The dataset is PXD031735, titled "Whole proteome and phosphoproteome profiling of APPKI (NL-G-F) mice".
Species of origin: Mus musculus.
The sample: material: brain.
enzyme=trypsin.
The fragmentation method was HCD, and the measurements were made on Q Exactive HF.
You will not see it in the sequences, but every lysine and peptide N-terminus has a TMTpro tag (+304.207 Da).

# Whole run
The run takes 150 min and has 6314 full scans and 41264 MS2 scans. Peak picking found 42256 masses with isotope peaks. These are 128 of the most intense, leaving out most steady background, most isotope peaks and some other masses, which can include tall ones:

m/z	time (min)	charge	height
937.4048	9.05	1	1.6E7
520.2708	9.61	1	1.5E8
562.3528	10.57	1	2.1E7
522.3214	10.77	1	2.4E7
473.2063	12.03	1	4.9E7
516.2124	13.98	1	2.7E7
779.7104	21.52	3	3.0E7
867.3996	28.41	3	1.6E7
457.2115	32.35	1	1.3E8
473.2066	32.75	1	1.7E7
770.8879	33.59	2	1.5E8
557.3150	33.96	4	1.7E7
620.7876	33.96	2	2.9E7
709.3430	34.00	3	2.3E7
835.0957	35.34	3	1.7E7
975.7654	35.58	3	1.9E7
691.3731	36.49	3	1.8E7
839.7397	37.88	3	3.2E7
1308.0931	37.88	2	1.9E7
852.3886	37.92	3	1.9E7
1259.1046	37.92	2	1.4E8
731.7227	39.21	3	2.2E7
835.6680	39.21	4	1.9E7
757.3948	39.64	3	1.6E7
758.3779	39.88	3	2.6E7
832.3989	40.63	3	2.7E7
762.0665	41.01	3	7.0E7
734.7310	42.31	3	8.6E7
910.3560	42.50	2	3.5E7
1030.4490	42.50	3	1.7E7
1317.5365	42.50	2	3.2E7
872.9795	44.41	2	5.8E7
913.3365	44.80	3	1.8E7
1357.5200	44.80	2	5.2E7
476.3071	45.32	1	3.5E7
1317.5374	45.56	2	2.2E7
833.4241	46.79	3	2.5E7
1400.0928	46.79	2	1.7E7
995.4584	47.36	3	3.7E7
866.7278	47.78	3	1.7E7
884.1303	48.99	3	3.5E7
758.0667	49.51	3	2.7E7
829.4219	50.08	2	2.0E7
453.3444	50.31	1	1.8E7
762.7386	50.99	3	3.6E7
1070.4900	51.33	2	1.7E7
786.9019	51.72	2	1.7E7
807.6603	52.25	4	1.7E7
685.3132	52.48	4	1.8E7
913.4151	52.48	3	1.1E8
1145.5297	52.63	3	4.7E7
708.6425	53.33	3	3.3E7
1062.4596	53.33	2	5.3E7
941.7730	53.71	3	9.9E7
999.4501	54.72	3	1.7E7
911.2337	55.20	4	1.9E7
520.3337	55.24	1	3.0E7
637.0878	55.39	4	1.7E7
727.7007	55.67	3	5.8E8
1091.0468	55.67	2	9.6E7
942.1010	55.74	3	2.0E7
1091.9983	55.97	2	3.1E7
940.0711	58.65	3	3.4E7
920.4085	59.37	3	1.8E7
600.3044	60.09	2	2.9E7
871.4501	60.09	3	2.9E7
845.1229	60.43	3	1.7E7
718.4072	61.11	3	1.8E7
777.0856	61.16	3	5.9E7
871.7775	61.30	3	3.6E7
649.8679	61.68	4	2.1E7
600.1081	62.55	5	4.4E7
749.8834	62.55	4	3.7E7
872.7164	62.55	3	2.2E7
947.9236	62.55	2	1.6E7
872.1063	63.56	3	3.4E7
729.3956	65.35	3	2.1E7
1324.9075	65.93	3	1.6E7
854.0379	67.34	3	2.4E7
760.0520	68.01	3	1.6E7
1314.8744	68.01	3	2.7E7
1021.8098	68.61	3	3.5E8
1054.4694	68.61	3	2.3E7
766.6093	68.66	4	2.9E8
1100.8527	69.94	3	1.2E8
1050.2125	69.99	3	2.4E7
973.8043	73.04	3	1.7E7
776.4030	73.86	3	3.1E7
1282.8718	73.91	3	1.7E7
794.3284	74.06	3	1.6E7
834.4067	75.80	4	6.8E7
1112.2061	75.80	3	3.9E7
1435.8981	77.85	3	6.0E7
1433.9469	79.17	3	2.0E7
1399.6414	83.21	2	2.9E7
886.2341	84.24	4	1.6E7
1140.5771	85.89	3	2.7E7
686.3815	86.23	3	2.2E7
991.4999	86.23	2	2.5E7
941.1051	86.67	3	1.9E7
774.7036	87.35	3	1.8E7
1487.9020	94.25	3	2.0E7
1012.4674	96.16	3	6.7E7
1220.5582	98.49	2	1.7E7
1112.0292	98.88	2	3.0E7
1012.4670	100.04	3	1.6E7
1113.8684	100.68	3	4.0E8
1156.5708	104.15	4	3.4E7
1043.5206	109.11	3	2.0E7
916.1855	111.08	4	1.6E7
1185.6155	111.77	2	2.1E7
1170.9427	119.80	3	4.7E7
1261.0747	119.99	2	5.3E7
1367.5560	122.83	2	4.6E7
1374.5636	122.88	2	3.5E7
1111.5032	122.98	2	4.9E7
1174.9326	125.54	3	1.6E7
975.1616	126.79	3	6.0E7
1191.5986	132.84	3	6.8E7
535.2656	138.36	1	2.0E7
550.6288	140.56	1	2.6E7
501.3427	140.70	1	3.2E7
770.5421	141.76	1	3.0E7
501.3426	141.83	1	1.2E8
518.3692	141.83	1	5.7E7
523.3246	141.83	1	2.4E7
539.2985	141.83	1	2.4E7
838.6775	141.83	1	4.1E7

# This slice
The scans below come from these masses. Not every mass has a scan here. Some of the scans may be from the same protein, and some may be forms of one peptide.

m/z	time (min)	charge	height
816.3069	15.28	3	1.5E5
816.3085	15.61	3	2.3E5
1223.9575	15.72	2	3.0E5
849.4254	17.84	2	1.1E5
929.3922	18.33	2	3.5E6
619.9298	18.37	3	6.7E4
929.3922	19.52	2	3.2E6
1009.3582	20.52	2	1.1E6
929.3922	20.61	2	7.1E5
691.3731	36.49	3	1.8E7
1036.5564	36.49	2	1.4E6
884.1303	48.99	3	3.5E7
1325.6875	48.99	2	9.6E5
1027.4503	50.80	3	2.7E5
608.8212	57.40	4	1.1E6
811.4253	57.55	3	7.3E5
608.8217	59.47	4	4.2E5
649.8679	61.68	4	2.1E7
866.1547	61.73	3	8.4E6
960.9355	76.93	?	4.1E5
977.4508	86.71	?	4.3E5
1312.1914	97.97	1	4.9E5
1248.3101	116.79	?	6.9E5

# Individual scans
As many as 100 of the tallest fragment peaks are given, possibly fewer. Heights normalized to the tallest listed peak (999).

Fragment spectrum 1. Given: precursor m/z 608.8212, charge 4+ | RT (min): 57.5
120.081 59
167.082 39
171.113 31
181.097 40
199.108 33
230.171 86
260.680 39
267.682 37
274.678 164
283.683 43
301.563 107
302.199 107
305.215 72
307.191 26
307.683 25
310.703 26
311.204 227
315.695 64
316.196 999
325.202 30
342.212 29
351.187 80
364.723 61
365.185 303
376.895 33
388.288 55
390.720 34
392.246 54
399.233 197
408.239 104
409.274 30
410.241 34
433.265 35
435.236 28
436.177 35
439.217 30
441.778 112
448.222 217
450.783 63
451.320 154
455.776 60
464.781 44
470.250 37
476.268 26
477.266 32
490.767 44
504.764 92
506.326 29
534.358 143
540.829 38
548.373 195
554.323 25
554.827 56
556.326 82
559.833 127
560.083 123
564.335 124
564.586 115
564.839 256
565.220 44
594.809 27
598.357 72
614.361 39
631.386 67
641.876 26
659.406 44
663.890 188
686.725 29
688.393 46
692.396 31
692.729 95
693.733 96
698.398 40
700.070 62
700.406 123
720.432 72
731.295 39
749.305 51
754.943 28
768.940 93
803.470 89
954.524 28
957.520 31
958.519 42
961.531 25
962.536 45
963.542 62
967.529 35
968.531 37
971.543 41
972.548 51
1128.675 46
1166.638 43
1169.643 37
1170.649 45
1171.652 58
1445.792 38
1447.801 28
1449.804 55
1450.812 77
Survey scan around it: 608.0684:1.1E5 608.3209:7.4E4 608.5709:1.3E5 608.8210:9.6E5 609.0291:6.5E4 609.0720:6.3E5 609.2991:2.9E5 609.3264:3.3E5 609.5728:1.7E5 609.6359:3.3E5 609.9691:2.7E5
Peak annotations:
mz,ion
316.196,b3-H3PO4^2
365.185,b3^2
564.839,y7^2
448.222,b5-H3PO4^2
548.373,y2
663.890,y9^2
274.678,b2^2
451.320,y1
504.764,b6-H3PO4^2
803.470,y12-H3PO4^2
556.326,y7-NH3^2
305.215,cleaved tag
720.432,y10^2
631.386,b3-H3PO4
364.723,b4-H3PO4^2
392.246,b1
1128.675,y7
659.406,y3-H2O
181.097,int(PT-H2O)
199.108,int(PT)
376.895,y7^3
171.113,int(PT-CO)
754.943,y11-H3PO4^2
Assignment: SRT(ph)PS(ph)LPTPPTREPK (98%)
Protein: Microtubule-associated protein tau (Mapt, P10637)

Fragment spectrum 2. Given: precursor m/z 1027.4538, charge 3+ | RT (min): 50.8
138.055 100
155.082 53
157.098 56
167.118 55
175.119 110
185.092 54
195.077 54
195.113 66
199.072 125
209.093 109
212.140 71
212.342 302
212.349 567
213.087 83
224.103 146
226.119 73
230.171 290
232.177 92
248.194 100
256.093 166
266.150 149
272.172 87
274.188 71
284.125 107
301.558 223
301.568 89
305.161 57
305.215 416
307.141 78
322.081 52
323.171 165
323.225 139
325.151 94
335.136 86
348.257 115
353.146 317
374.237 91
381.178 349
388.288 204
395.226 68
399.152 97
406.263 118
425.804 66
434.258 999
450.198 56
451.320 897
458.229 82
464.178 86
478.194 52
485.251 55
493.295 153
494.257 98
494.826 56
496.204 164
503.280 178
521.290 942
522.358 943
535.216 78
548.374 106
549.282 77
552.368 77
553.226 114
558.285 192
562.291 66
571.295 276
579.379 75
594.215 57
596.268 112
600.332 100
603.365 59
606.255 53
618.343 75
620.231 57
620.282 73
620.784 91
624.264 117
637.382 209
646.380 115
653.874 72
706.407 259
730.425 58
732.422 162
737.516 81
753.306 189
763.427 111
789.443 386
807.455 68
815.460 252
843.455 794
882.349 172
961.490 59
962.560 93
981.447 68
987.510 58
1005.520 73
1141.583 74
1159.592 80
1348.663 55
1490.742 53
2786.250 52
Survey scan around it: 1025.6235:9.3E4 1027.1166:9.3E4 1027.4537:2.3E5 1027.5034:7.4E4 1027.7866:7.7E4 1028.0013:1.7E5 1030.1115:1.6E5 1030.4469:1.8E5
Peak annotations:
mz,ion
434.258,b1
522.358,y2
521.290,b2
451.320,y1
843.455,b5
305.215,cleaved tag
381.178,int(PPAD)
706.407,y4-H3PO4
815.460,a5
637.382,y3
503.280,b2-H2O
323.171,int(PPQ)
496.204,int(PPADD)
493.295,a2
266.150,int(PPA)
406.263,a1
553.226,int(PPADDG)
284.125,int(PAD)
600.332,b3-H2O
399.152,int(PADD)
618.343,b3
807.455,y5-H3PO4
322.081,int(PGS(ph))
Assignment: ESPPQPPADDGAEEPGS(ph)ETS(ph)DAK isolated at M+1 (80%); or ESPPQPPADDGAEEPGS(ph)ET(ph)SDAK isolated at M+1 (5%); or ESPPQPPADDGAEEPGSET(ph)S(ph)DAK isolated at M+1 (5%)
Protein: Microtubule-associated protein tau (Mapt, P10637)

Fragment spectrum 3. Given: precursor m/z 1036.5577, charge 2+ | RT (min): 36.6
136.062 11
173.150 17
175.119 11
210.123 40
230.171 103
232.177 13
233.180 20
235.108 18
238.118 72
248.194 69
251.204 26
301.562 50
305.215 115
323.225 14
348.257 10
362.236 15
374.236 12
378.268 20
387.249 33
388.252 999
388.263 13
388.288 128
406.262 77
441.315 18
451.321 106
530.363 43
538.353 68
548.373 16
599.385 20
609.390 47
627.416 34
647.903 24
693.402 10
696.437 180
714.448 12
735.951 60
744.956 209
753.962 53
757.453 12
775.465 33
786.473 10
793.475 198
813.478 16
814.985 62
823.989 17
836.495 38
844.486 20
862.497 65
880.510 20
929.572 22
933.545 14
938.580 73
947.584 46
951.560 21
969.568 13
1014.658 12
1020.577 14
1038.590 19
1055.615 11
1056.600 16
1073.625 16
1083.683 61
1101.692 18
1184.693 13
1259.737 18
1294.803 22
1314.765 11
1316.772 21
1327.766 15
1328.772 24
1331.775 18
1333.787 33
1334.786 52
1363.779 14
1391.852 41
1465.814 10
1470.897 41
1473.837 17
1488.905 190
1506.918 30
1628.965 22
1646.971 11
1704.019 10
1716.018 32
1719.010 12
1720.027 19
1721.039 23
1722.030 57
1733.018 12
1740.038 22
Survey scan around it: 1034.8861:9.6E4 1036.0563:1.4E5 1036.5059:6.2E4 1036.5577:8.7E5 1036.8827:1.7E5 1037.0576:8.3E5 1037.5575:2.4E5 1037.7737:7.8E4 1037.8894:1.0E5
Peak annotations:
mz,ion
744.956,y9-H3PO4^2
793.475,y5
1488.905,y9-H3PO4
696.437,y8-H3PO4^2
305.215,cleaved tag
451.321,y1
538.353,y2
862.497,y6-H3PO4
609.390,y3
1391.852,y8-H3PO4
627.416,int(PPK)
775.465,y5-H2O
647.903,y7-H3PO4^2
1294.803,y7-H3PO4
1014.658,b4-H3PO4
Assignment: T(ph)PPKS(ph)PSASK (90%); or T(ph)PPKSPS(ph)ASK (5%)
Protein: Microtubule-associated protein tau (Mapt, P10637)

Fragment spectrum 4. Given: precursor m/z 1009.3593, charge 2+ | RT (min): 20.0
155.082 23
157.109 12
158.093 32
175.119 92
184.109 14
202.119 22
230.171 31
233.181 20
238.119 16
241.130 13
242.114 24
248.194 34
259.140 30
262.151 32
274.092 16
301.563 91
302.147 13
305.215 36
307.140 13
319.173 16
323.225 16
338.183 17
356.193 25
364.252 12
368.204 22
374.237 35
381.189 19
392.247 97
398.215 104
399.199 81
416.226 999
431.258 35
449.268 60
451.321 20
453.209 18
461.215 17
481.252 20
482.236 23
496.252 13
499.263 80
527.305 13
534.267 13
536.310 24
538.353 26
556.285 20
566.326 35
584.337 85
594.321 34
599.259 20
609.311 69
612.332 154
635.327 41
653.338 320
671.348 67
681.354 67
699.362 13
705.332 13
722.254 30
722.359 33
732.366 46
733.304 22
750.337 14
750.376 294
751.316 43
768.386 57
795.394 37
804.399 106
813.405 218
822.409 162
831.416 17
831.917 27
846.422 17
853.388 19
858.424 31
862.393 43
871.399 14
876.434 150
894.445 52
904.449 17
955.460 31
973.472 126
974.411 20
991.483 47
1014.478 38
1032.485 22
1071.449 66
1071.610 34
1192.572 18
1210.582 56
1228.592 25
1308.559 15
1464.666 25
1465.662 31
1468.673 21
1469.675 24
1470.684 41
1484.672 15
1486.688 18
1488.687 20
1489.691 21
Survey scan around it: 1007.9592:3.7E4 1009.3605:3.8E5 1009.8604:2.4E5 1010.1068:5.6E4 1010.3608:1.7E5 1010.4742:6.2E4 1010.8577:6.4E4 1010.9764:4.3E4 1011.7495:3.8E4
Peak annotations:
mz,ion
416.226,y4
653.338,y7-H3PO4
612.332,b3
398.215,y4-H2O
392.247,b1
175.119,y1
584.337,a3
399.199,y4-NH3
499.263,y5-H3PO4
681.354,b4-H3PO4
449.268,b2
751.316,y7
305.215,cleaved tag
431.258,b2-H2O
594.321,b3-H2O
158.093,y1-NH3
262.151,y2
242.114,int(PGS)
155.082,int(PG)
733.304,y7-H2O
974.411,y10-H3PO4
556.285,y6-H3PO4
319.173,y3
302.147,y3-NH3
157.109,y1-H2O
364.252,a1
Assignment: SGYS(ph)S(ph)PGS(ph)PGT(ph)PGSR (65%); or another sequence or form (35%)
Protein: Microtubule-associated protein tau (Mapt, P10637), if the peptide is right

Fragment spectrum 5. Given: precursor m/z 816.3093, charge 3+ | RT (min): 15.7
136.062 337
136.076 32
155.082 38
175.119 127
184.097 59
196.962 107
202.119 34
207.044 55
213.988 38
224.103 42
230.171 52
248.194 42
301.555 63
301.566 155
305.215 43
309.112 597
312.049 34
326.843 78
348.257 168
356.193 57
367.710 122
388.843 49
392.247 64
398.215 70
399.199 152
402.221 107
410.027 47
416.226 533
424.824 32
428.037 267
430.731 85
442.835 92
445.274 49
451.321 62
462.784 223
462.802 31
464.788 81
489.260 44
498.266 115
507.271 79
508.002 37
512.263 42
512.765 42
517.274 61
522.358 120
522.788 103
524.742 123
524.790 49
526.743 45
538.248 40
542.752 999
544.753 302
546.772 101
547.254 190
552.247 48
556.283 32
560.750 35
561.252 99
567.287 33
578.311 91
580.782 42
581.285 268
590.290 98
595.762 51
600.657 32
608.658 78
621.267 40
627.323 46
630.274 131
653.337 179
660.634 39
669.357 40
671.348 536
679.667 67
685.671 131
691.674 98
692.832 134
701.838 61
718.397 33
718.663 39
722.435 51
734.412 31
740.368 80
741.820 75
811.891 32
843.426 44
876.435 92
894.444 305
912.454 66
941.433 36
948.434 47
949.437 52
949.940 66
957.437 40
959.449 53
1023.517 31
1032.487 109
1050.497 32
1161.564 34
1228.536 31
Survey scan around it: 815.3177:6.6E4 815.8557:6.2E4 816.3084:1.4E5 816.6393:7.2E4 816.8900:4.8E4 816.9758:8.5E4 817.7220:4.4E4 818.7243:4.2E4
Peak annotations:
mz,ion
671.348,y7
416.226,y4
894.444,y10-H3PO4
653.337,y7-H2O
399.199,y4-NH3
175.119,y1
367.710,b4^2
402.221,b5-H3PO4^2
561.252,b7^2
578.311,b3
430.731,b6-H3PO4^2
740.368,y8-H3PO4
398.215,y4-H2O
392.247,b1
517.274,y5
595.762,b8-H3PO4^2
552.247,b7-H2O^2
305.215,cleaved tag
512.765,b7-H3PO4^2 iso1
512.263,b7-H3PO4^2
136.076,Imm-Y
556.283,y6-H2O
734.412,b4
1023.517,b7-H3PO4
Assignment: SGERS(ph)GYS(ph)S(ph)PGS(ph)PGTPGSR (95%)
Protein: Microtubule-associated protein tau (Mapt, P10637)

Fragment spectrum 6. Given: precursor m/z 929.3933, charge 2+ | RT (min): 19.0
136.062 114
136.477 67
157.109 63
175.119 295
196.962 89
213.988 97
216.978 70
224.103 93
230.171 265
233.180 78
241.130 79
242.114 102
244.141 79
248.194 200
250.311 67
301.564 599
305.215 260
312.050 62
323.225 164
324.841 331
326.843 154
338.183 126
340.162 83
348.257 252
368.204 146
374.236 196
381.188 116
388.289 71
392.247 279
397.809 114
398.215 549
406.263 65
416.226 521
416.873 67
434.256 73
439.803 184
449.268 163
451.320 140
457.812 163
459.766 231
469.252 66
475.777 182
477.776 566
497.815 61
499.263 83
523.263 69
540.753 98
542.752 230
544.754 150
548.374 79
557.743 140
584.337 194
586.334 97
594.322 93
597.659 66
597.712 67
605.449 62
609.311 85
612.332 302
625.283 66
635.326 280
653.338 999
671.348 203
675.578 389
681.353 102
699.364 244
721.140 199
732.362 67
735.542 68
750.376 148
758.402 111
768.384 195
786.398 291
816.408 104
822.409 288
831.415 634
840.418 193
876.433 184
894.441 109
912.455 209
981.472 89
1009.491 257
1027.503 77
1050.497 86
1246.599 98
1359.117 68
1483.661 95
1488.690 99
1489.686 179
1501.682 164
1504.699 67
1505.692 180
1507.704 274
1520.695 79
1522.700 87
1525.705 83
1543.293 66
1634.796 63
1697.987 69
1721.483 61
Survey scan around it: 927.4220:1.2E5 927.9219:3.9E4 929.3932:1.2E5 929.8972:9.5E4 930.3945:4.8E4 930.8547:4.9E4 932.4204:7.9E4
Against scan 5, this peptide measures about 589.13 Da lighter. The peaks in common include scan 5's b1, y1 and y4.
Peak annotations:
mz,ion
653.338,y7-H3PO4
398.215,y4-H2O
416.226,y4
612.332,b3
175.119,y1
786.398,b5
392.247,b1
305.215,cleaved tag
1009.491,b8-H3PO4
699.364,b4
768.384,b5-H2O
584.337,a3
449.268,b2
758.402,a5
681.353,b4-H2O
242.114,int(SPG)
224.103,int(SPG-H2O)
594.322,b3-H2O
499.263,y5-H3PO4
244.141,y2-H2O
157.109,y1-H2O
Assignment: SGYSSPGS(ph)PGT(ph)PGSR (60%); or SGYSSPGS(ph)PGTPGS(ph)R (20%); or SGYSS(ph)PGSPGT(ph)PGSR (10%)
Protein: Microtubule-associated protein tau (Mapt, P10637)

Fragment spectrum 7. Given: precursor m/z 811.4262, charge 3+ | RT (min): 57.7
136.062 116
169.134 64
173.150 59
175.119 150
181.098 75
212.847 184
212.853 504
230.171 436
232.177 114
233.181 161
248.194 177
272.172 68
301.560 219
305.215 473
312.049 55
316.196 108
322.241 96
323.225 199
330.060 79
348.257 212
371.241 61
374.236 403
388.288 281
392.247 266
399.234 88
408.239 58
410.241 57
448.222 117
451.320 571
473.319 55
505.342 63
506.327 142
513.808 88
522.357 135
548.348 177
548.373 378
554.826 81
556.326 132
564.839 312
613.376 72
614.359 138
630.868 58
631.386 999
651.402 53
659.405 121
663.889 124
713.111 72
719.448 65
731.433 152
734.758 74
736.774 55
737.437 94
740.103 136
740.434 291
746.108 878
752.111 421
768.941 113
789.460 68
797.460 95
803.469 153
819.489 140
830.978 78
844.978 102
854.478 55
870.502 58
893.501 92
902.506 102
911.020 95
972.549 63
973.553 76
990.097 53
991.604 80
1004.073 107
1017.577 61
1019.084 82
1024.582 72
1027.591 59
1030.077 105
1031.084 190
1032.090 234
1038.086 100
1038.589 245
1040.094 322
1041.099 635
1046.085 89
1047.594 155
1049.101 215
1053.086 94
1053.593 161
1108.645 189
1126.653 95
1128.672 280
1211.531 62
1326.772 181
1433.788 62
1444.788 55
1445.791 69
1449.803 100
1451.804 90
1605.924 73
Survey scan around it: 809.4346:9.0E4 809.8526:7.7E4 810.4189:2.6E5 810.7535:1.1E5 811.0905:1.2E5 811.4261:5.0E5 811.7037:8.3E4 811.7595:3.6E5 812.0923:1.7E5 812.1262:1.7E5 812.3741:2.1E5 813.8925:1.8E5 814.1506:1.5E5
The same neutral mass as scan 1, in a different charge state and at about the same time. The peaks in common include scan 1's b1, y1, y2, y7, y7^2 and y9^2.
Peak annotations:
mz,ion
631.386,b3-H3PO4
451.320,y1
305.215,cleaved tag
548.373,y2
564.839,y7^2
1128.672,y7
392.247,b1
1326.772,y9
548.348,b2
803.469,y12-H3PO4^2
556.326,y7-NH3^2
663.889,y9^2
659.405,y3-H2O
448.222,b5-H3PO4^2
316.196,b3-H3PO4^2
1605.924,y12-H3PO4
Assignment: SRT(ph)PS(ph)LPTPPTREPK (98%)
Protein: Microtubule-associated protein tau (Mapt, P10637)

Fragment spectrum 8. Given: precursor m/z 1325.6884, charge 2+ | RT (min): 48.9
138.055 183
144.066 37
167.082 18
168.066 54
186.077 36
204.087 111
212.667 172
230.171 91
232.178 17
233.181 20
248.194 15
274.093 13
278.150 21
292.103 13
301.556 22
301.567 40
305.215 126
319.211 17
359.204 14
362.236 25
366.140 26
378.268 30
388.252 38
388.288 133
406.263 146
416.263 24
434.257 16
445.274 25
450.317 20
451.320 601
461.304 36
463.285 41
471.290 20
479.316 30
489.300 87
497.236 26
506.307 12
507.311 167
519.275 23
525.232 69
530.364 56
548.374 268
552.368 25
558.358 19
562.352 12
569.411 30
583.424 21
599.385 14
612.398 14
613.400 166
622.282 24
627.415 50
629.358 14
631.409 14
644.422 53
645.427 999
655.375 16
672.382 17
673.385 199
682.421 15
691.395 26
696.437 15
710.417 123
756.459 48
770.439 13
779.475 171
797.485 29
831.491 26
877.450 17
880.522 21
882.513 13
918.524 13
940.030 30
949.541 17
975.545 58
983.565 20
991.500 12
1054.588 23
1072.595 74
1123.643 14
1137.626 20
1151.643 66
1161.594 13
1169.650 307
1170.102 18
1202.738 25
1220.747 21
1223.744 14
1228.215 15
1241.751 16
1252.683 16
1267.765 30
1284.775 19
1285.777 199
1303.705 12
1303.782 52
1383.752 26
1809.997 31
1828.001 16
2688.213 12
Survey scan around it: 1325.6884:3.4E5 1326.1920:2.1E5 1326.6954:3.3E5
Peak annotations:
mz,ion
645.427,y3
451.320,y1
1169.650,y9
548.374,y2
673.385,b4-H3PO4
507.311,b2
406.263,b1
305.215,cleaved tag
489.300,b2-H2O
1072.595,y8
525.232,int(PPGSGE)
1151.643,y9-H2O
975.545,y7
530.364,y2-H2O
627.415,y3-H2O
756.459,y4-H2O
479.316,a2
378.268,a1
1383.752,b7-H3PO4
831.491,y5
1202.738,b6-H3PO4
1054.588,y8-H2O
1252.683,y10-H3PO4
918.524,y6
770.439,b5-H3PO4
Assignment: TTPS(ph)PKT(ph)PPGSGEPPK (90%); or TT(ph)PSPKT(ph)PPGSGEPPK (5%)
Protein: Microtubule-associated protein tau (Mapt, P10637)

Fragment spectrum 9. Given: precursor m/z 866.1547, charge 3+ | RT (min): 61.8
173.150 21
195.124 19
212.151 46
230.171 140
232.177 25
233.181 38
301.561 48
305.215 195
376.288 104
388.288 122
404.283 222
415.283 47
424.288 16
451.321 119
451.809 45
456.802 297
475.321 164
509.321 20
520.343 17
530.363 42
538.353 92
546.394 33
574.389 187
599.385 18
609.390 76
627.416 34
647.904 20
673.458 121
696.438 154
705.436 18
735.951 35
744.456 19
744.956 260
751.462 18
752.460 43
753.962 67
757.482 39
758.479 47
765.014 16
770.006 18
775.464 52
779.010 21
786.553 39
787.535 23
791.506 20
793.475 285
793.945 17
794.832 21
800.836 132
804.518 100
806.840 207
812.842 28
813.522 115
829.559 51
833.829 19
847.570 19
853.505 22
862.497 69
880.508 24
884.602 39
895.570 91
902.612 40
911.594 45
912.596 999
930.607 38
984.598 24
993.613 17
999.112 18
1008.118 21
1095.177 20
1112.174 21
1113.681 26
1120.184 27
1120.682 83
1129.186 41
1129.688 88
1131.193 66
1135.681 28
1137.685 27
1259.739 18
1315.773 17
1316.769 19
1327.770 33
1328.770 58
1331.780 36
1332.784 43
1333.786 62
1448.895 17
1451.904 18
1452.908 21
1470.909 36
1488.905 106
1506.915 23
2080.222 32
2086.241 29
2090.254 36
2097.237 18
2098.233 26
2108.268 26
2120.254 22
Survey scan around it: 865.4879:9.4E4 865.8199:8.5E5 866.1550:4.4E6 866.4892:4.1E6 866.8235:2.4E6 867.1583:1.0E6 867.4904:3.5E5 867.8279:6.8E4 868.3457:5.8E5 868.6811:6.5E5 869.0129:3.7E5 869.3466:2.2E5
Compared with scan 3, the neutral mass is about 524.34 Da heavier. The peaks in common include that scan's y1, y2, y3 and y5.
Peak annotations:
mz,ion
912.596,b6-H3PO4
456.802,b6-H3PO4^2
793.475,y5
744.956,y9-H3PO4^2
404.283,b1
305.215,cleaved tag
574.389,b3
475.321,b2
673.458,b4
451.321,y1
1488.905,y9-H3PO4
376.288,a1
538.353,y2
609.390,y3
862.497,y6-H3PO4
775.464,y5-H2O
829.559,b5
415.283,b5^2
530.363,int(PK)
627.416,int(PPK)
546.394,a3
853.505,b10-H3PO4^2
647.904,y7-H3PO4^2
770.006,b9-H3PO4^2
793.945,y9^2
520.343,y2-H2O
Assignment: VAVVRT(ph)PPKS(ph)PSASK (99%)
Protein: Microtubule-associated protein tau (Mapt, P10637)

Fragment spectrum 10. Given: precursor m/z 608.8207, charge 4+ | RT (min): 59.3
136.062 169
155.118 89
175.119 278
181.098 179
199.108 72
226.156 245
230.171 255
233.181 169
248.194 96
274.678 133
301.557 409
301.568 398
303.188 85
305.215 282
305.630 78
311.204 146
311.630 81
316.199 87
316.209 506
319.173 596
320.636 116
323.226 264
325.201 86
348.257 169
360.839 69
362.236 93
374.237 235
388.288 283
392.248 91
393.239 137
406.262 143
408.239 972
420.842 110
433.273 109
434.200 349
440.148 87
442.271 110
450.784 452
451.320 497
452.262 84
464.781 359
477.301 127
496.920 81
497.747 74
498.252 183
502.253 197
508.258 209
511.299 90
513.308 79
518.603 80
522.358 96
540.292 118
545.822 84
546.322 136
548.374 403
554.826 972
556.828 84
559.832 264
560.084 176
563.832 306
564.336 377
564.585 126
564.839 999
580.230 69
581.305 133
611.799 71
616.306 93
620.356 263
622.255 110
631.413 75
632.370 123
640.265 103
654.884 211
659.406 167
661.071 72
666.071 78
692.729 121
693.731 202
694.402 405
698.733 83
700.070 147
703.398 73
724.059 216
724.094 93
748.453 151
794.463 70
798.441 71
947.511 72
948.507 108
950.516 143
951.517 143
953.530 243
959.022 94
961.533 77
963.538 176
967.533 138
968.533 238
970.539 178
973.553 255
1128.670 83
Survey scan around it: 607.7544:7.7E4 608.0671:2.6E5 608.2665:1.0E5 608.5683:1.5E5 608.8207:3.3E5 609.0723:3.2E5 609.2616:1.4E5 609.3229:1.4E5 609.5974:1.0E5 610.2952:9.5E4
The same precursor as scan 1, but 2 min later. A modification may sit on another residue here, which would move the fragments between the two sites. The peaks in common include scan 1's b1, b2^2, y1, y2, y7 and y7^2.
Peak annotations:
mz,ion
564.839,y7^2
408.239,b5-H3PO4^2
451.320,y1
548.374,y2
464.781,b6-H3PO4^2
305.215,cleaved tag
654.884,y9-H3PO4^2
659.406,y3-H2O
274.678,b2^2
581.305,int(PPTRE)
632.370,b3-NH3
392.248,b1
316.199,b3-H2O^2
325.201,b3^2
452.262,int(PPTR)
1128.670,y7
513.308,b7-H3PO4^2
Assignment: SRTPS(ph)LPT(ph)PPTREPK (95%)
Protein: Microtubule-associated protein tau (Mapt, P10637)

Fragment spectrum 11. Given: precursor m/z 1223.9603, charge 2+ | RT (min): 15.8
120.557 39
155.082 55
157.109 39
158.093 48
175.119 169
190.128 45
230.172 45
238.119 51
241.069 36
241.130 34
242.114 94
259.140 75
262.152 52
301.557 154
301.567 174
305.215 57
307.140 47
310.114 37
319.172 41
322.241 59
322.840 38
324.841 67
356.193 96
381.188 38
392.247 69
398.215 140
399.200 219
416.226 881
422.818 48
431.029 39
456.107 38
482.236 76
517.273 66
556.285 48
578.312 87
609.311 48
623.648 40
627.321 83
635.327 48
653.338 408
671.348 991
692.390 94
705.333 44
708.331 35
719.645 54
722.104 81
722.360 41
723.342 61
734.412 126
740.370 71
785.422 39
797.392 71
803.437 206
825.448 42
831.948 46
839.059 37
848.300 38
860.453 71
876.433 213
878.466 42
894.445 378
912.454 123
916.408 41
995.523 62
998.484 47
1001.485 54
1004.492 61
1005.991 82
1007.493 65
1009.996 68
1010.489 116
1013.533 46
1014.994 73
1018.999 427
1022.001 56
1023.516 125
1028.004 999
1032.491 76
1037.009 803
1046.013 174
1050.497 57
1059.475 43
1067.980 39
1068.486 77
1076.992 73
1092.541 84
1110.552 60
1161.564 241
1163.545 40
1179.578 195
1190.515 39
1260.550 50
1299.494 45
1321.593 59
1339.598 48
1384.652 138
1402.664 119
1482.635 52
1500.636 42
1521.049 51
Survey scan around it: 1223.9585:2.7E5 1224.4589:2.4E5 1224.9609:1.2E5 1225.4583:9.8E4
The same neutral mass as scan 5, in a different charge state and at about the same time. Recurring here: that scan's b1, b3, b4, y1, y4, y5 and y7.
Peak annotations:
mz,ion
671.348,y7
416.226,y4
653.338,y7-H2O
894.445,y10-H3PO4
399.200,y4-NH3
803.437,b5-H3PO4
175.119,y1
398.215,y4-H2O
734.412,b4
1023.516,b7-H3PO4
242.114,int(PGS)
578.312,b3
860.453,b6-H3PO4
740.370,y8-H3PO4
797.392,y9-H3PO4
392.247,b1
517.273,y5
305.215,cleaved tag
262.152,y2
556.285,y6-H2O
158.093,y1-NH3
319.172,y3
1190.515,b8-H3PO4
157.109,y1-H2O
Assignment: SGERS(ph)GYS(ph)S(ph)PGS(ph)PGTPGSR (65%); or SGERSGY(ph)S(ph)S(ph)PGS(ph)PGTPGSR (10%); or SGERS(ph)GY(ph)SS(ph)PGS(ph)PGTPGSR (5%); or SGERS(ph)GYS(ph)S(ph)PGSPGT(ph)PGSR (5%)
Protein: Microtubule-associated protein tau (Mapt, P10637)

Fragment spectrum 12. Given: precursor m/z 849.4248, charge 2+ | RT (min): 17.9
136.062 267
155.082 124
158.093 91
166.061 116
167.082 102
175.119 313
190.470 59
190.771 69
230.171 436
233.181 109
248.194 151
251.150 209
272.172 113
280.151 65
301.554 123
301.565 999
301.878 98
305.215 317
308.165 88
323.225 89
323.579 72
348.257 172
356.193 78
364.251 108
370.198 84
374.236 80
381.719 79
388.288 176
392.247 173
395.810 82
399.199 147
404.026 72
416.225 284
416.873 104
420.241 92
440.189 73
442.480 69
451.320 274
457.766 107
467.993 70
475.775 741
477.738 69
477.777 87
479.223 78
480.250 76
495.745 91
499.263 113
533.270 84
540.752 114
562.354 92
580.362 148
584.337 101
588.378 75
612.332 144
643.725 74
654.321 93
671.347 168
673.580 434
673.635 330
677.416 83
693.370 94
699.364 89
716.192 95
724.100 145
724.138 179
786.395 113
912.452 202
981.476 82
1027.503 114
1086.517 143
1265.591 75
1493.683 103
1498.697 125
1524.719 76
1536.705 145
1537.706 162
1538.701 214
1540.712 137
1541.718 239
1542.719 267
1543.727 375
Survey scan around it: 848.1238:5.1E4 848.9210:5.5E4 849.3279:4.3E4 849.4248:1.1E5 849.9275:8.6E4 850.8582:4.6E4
Relative to scan 5, the neutral mass is about 749.07 Da lighter. Recurring here: that scan's b1, y1, y4 and y7.
Peak annotations:
mz,ion
305.215,cleaved tag
175.119,y1
416.225,y4
912.452,y10
392.247,b1
671.347,y7
399.199,y4-NH3
612.332,b3
1086.517,y12
1027.503,b8
499.263,y5-H2O
786.395,b5
364.251,a1
584.337,a3
654.321,y7-NH3
158.093,y1-NH3
699.364,b4
981.476,y11-H2O
Assignment: SGYSSPGSPGTPGSR (99%)
Protein: Microtubule-associated protein tau (Mapt, P10637)

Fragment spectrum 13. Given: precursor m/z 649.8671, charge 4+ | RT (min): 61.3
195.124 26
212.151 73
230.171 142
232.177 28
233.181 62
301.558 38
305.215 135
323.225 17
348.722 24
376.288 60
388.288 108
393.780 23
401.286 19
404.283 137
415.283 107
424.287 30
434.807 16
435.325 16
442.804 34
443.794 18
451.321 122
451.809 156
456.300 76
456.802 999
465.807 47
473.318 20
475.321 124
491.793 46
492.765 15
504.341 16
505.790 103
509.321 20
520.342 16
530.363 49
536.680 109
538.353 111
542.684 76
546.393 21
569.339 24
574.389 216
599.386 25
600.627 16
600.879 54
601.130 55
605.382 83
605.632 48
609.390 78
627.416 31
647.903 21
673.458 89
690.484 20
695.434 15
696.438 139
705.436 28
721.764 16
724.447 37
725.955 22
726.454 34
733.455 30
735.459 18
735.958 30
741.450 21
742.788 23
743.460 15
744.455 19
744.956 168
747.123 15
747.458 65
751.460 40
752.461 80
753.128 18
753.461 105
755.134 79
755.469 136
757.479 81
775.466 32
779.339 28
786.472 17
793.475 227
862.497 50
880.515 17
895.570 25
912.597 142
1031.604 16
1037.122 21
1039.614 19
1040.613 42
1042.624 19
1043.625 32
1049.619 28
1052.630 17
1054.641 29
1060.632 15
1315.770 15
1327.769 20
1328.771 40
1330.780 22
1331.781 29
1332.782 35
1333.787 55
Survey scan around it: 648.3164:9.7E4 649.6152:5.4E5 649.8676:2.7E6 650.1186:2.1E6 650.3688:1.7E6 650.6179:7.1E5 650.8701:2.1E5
Same neutral mass as scan 9, in a different charge state. Shared peaks include that scan's b2, b3, b4, b5^2, y1, y2, y3 and y5.
Peak annotations:
mz,ion
456.802,b6-H3PO4^2
793.475,y5
574.389,b3
744.956,y9-H3PO4^2
912.597,b6-H3PO4
404.283,b1
305.215,cleaved tag
475.321,b2
451.321,y1
538.353,y2
415.283,b5^2
505.790,b6^2
673.458,b4
609.390,y3
376.288,a1
862.497,y6-H3PO4
530.363,int(PK)
775.466,y5-H2O
627.416,int(PPK)
546.393,a3
647.903,y7-H3PO4^2
520.342,y2-H2O
Assignment: VAVVRT(ph)PPKS(ph)PSASK (99%)
Protein: Microtubule-associated protein tau (Mapt, P10637)

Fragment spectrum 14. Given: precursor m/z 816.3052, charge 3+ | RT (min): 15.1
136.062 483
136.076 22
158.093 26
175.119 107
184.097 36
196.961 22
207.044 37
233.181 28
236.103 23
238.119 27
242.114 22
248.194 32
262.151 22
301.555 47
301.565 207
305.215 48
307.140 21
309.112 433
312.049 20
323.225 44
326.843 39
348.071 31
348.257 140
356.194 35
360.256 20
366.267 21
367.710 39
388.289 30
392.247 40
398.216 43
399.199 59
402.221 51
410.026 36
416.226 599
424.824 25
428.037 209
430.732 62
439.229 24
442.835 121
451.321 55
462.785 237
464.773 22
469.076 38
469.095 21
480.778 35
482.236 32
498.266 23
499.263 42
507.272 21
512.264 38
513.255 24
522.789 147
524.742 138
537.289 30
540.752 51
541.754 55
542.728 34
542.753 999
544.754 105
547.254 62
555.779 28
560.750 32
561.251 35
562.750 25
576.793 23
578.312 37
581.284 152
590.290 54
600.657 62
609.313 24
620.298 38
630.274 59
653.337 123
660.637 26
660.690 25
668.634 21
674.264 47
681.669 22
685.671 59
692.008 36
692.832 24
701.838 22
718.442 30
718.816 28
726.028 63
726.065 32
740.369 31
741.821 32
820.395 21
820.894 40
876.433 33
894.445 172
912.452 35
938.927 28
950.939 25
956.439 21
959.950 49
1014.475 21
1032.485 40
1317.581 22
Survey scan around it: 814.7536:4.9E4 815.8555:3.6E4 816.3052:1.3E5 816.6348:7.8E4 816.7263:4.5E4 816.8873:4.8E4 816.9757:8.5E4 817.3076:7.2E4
The same precursor as scan 5. A modification may sit on another residue here, which would move the fragments between the two sites. The peaks in common include scan 5's b1, b3, b4^2, b7^2, y1 and y4.
Peak annotations:
mz,ion
416.226,y4
894.445,y10-H3PO4
653.337,y7-H3PO4
175.119,y1
430.732,b6-H3PO4^2
399.199,y4-NH3
402.221,b5-H3PO4^2
305.215,cleaved tag
398.216,y4-H2O
499.263,y5-H3PO4
392.247,b1
367.710,b4^2
512.264,b7-H3PO4^2
578.312,b3
561.251,b7^2
740.369,y8-H3PO4
158.093,y1-NH3
242.114,int(PGS)
262.151,y2
136.076,Imm-Y
Assignment: SGERS(ph)GYS(ph)S(ph)PGSPGT(ph)PGSR (70%); or SGERS(ph)GYSS(ph)PGS(ph)PGT(ph)PGSR (25%)
Protein: Microtubule-associated protein tau (Mapt, P10637)

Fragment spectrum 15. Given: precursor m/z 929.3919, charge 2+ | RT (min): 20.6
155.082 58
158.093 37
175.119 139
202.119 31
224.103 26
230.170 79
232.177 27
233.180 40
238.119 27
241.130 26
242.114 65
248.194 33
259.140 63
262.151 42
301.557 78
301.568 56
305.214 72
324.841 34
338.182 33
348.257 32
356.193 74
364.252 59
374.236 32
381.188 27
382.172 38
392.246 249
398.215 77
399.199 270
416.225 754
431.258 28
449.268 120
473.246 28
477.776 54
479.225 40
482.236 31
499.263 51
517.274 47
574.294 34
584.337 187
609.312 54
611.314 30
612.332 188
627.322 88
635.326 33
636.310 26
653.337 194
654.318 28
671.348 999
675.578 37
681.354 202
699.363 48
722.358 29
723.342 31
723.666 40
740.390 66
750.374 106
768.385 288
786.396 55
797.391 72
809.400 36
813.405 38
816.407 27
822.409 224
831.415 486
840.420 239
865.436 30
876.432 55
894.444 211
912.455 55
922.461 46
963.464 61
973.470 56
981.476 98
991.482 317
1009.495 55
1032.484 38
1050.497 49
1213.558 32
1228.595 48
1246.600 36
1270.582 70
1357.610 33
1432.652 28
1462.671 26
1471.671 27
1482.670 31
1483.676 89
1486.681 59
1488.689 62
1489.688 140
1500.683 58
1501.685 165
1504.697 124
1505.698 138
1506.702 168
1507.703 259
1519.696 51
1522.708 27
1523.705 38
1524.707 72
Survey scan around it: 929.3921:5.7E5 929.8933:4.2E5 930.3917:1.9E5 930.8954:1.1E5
Against scan 12, the neutral mass is about 159.93 Da heavier. Shared peaks include that scan's b1, b3, b4, y1, y4 and y7.
Peak annotations:
mz,ion
671.348,y7
416.225,y4
768.385,b5-H3PO4
399.199,y4-NH3
392.246,b1
894.444,y10-H3PO4
681.354,b4-H2O
653.337,y7-H2O
612.332,b3
584.337,a3
175.119,y1
449.268,b2
398.215,y4-H2O
797.391,y9-H3PO4
305.214,cleaved tag
242.114,int(PGS)
364.252,a1
155.082,int(PG)
499.263,y5-H2O
699.363,b4
517.274,y5
922.461,b7-H3PO4
262.151,y2
158.093,y1-NH3
574.294,y6
865.436,b6-H3PO4
654.318,y7-NH3
431.258,b2-H2O
224.103,int(PGS-H2O)
Assignment: SGYSS(ph)PGS(ph)PGTPGSR (70%); or SGYS(ph)SPGS(ph)PGTPGSR (25%)
Protein: Microtubule-associated protein tau (Mapt, P10637)

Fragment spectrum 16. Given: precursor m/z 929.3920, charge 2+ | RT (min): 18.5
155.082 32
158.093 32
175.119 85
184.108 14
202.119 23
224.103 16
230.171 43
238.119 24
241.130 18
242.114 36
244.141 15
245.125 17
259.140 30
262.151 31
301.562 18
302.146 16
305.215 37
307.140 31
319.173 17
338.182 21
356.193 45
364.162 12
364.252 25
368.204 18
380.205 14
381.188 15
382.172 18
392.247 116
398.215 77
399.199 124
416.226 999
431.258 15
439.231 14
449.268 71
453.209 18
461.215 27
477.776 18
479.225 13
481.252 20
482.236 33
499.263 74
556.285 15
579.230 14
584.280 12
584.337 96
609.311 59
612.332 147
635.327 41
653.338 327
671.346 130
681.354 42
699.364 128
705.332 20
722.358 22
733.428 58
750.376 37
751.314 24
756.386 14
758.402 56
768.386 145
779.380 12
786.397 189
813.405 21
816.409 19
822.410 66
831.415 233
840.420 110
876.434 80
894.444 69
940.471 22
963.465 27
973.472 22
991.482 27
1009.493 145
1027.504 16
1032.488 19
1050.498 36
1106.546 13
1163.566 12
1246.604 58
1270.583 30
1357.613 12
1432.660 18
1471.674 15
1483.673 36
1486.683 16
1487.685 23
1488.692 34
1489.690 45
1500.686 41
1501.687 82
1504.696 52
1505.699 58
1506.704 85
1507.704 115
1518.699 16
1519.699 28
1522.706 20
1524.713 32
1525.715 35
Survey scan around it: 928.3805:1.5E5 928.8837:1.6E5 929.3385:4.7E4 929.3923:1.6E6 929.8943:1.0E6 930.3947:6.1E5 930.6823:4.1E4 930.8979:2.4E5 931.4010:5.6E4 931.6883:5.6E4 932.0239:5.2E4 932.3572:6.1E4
Against scan 12, the neutral mass is about 159.93 Da heavier. Recurring here: that scan's b1, b3, b4, b5, y1 and y4.
Peak annotations:
mz,ion
416.226,y4
653.338,y7-H3PO4
786.397,b5
612.332,b3
768.386,b5-H2O
1009.493,b8-H3PO4
699.364,b4
399.199,y4-NH3
392.247,b1
584.337,a3
175.119,y1
398.215,y4-H2O
499.263,y5-H3PO4
449.268,b2
758.402,a5
681.354,b4-H2O
305.215,cleaved tag
242.114,int(SPG)
155.082,int(PG)
158.093,y1-NH3
262.151,y2
364.252,a1
751.314,y7
940.471,b7
245.125,y2-NH3
319.173,y3
224.103,int(SPG-H2O)
302.146,y3-NH3
556.285,y6-H3PO4
431.258,b2-H2O
244.141,y2-H2O
579.230,y5-H2O
1106.546,b9-H3PO4
1163.566,b10-H3PO4
Assignment: SGYSSPGS(ph)PGT(ph)PGSR (98%)
Protein: Microtubule-associated protein tau (Mapt, P10637)

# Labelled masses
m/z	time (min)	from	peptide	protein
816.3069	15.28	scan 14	SGERS(ph)GYS(ph)S(ph)PGSPGT(ph)PGSR (site uncertain)	Mapt
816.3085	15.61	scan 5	SGERS(ph)GYS(ph)S(ph)PGS(ph)PGTPGSR	Mapt
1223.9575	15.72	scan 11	SGERS(ph)GYS(ph)S(ph)PGS(ph)PGTPGSR (site uncertain)	Mapt
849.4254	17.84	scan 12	SGYSSPGSPGTPGSR	Mapt
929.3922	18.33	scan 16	SGYSSPGS(ph)PGT(ph)PGSR	Mapt
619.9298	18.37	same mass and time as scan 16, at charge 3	SGYSSPGS(ph)PGT(ph)PGSR	Mapt
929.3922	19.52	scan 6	SGYSSPGS(ph)PGT(ph)PGSR (site uncertain)	Mapt
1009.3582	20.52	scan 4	SGYS(ph)S(ph)PGS(ph)PGT(ph)PGSR (uncertain)	Mapt, if the peptide is right
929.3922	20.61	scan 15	SGYSS(ph)PGS(ph)PGTPGSR (site uncertain)	Mapt
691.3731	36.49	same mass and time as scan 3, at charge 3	T(ph)PPKS(ph)PSASK (site uncertain)	Mapt
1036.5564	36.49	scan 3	T(ph)PPKS(ph)PSASK (site uncertain)	Mapt
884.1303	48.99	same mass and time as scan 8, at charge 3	TTPS(ph)PKT(ph)PPGSGEPPK (site uncertain)	Mapt
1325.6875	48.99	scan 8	TTPS(ph)PKT(ph)PPGSGEPPK (site uncertain)	Mapt
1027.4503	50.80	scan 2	ESPPQPPADDGAEEPGS(ph)ETS(ph)DAK isolated at M+1 (site uncertain)	Mapt
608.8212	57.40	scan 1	SRT(ph)PS(ph)LPTPPTREPK	Mapt
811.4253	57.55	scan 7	SRT(ph)PS(ph)LPTPPTREPK	Mapt
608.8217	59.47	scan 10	SRTPS(ph)LPT(ph)PPTREPK	Mapt
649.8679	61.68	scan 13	VAVVRT(ph)PPKS(ph)PSASK	Mapt
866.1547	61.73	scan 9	VAVVRT(ph)PPKS(ph)PSASK	Mapt
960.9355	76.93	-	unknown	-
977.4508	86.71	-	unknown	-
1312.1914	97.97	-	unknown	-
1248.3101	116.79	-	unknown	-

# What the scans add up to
- Scans 1, 2, 3, 5, 6, 7, 8, 9, 10, 11, 12, 13, 14, 15 and 16: 7 peptides of Microtubule-associated protein tau (Mapt, P10637). These scans cover residues 34-56, 467-516 and 518-532 of its 733 residues. Scan 4 may belong here too.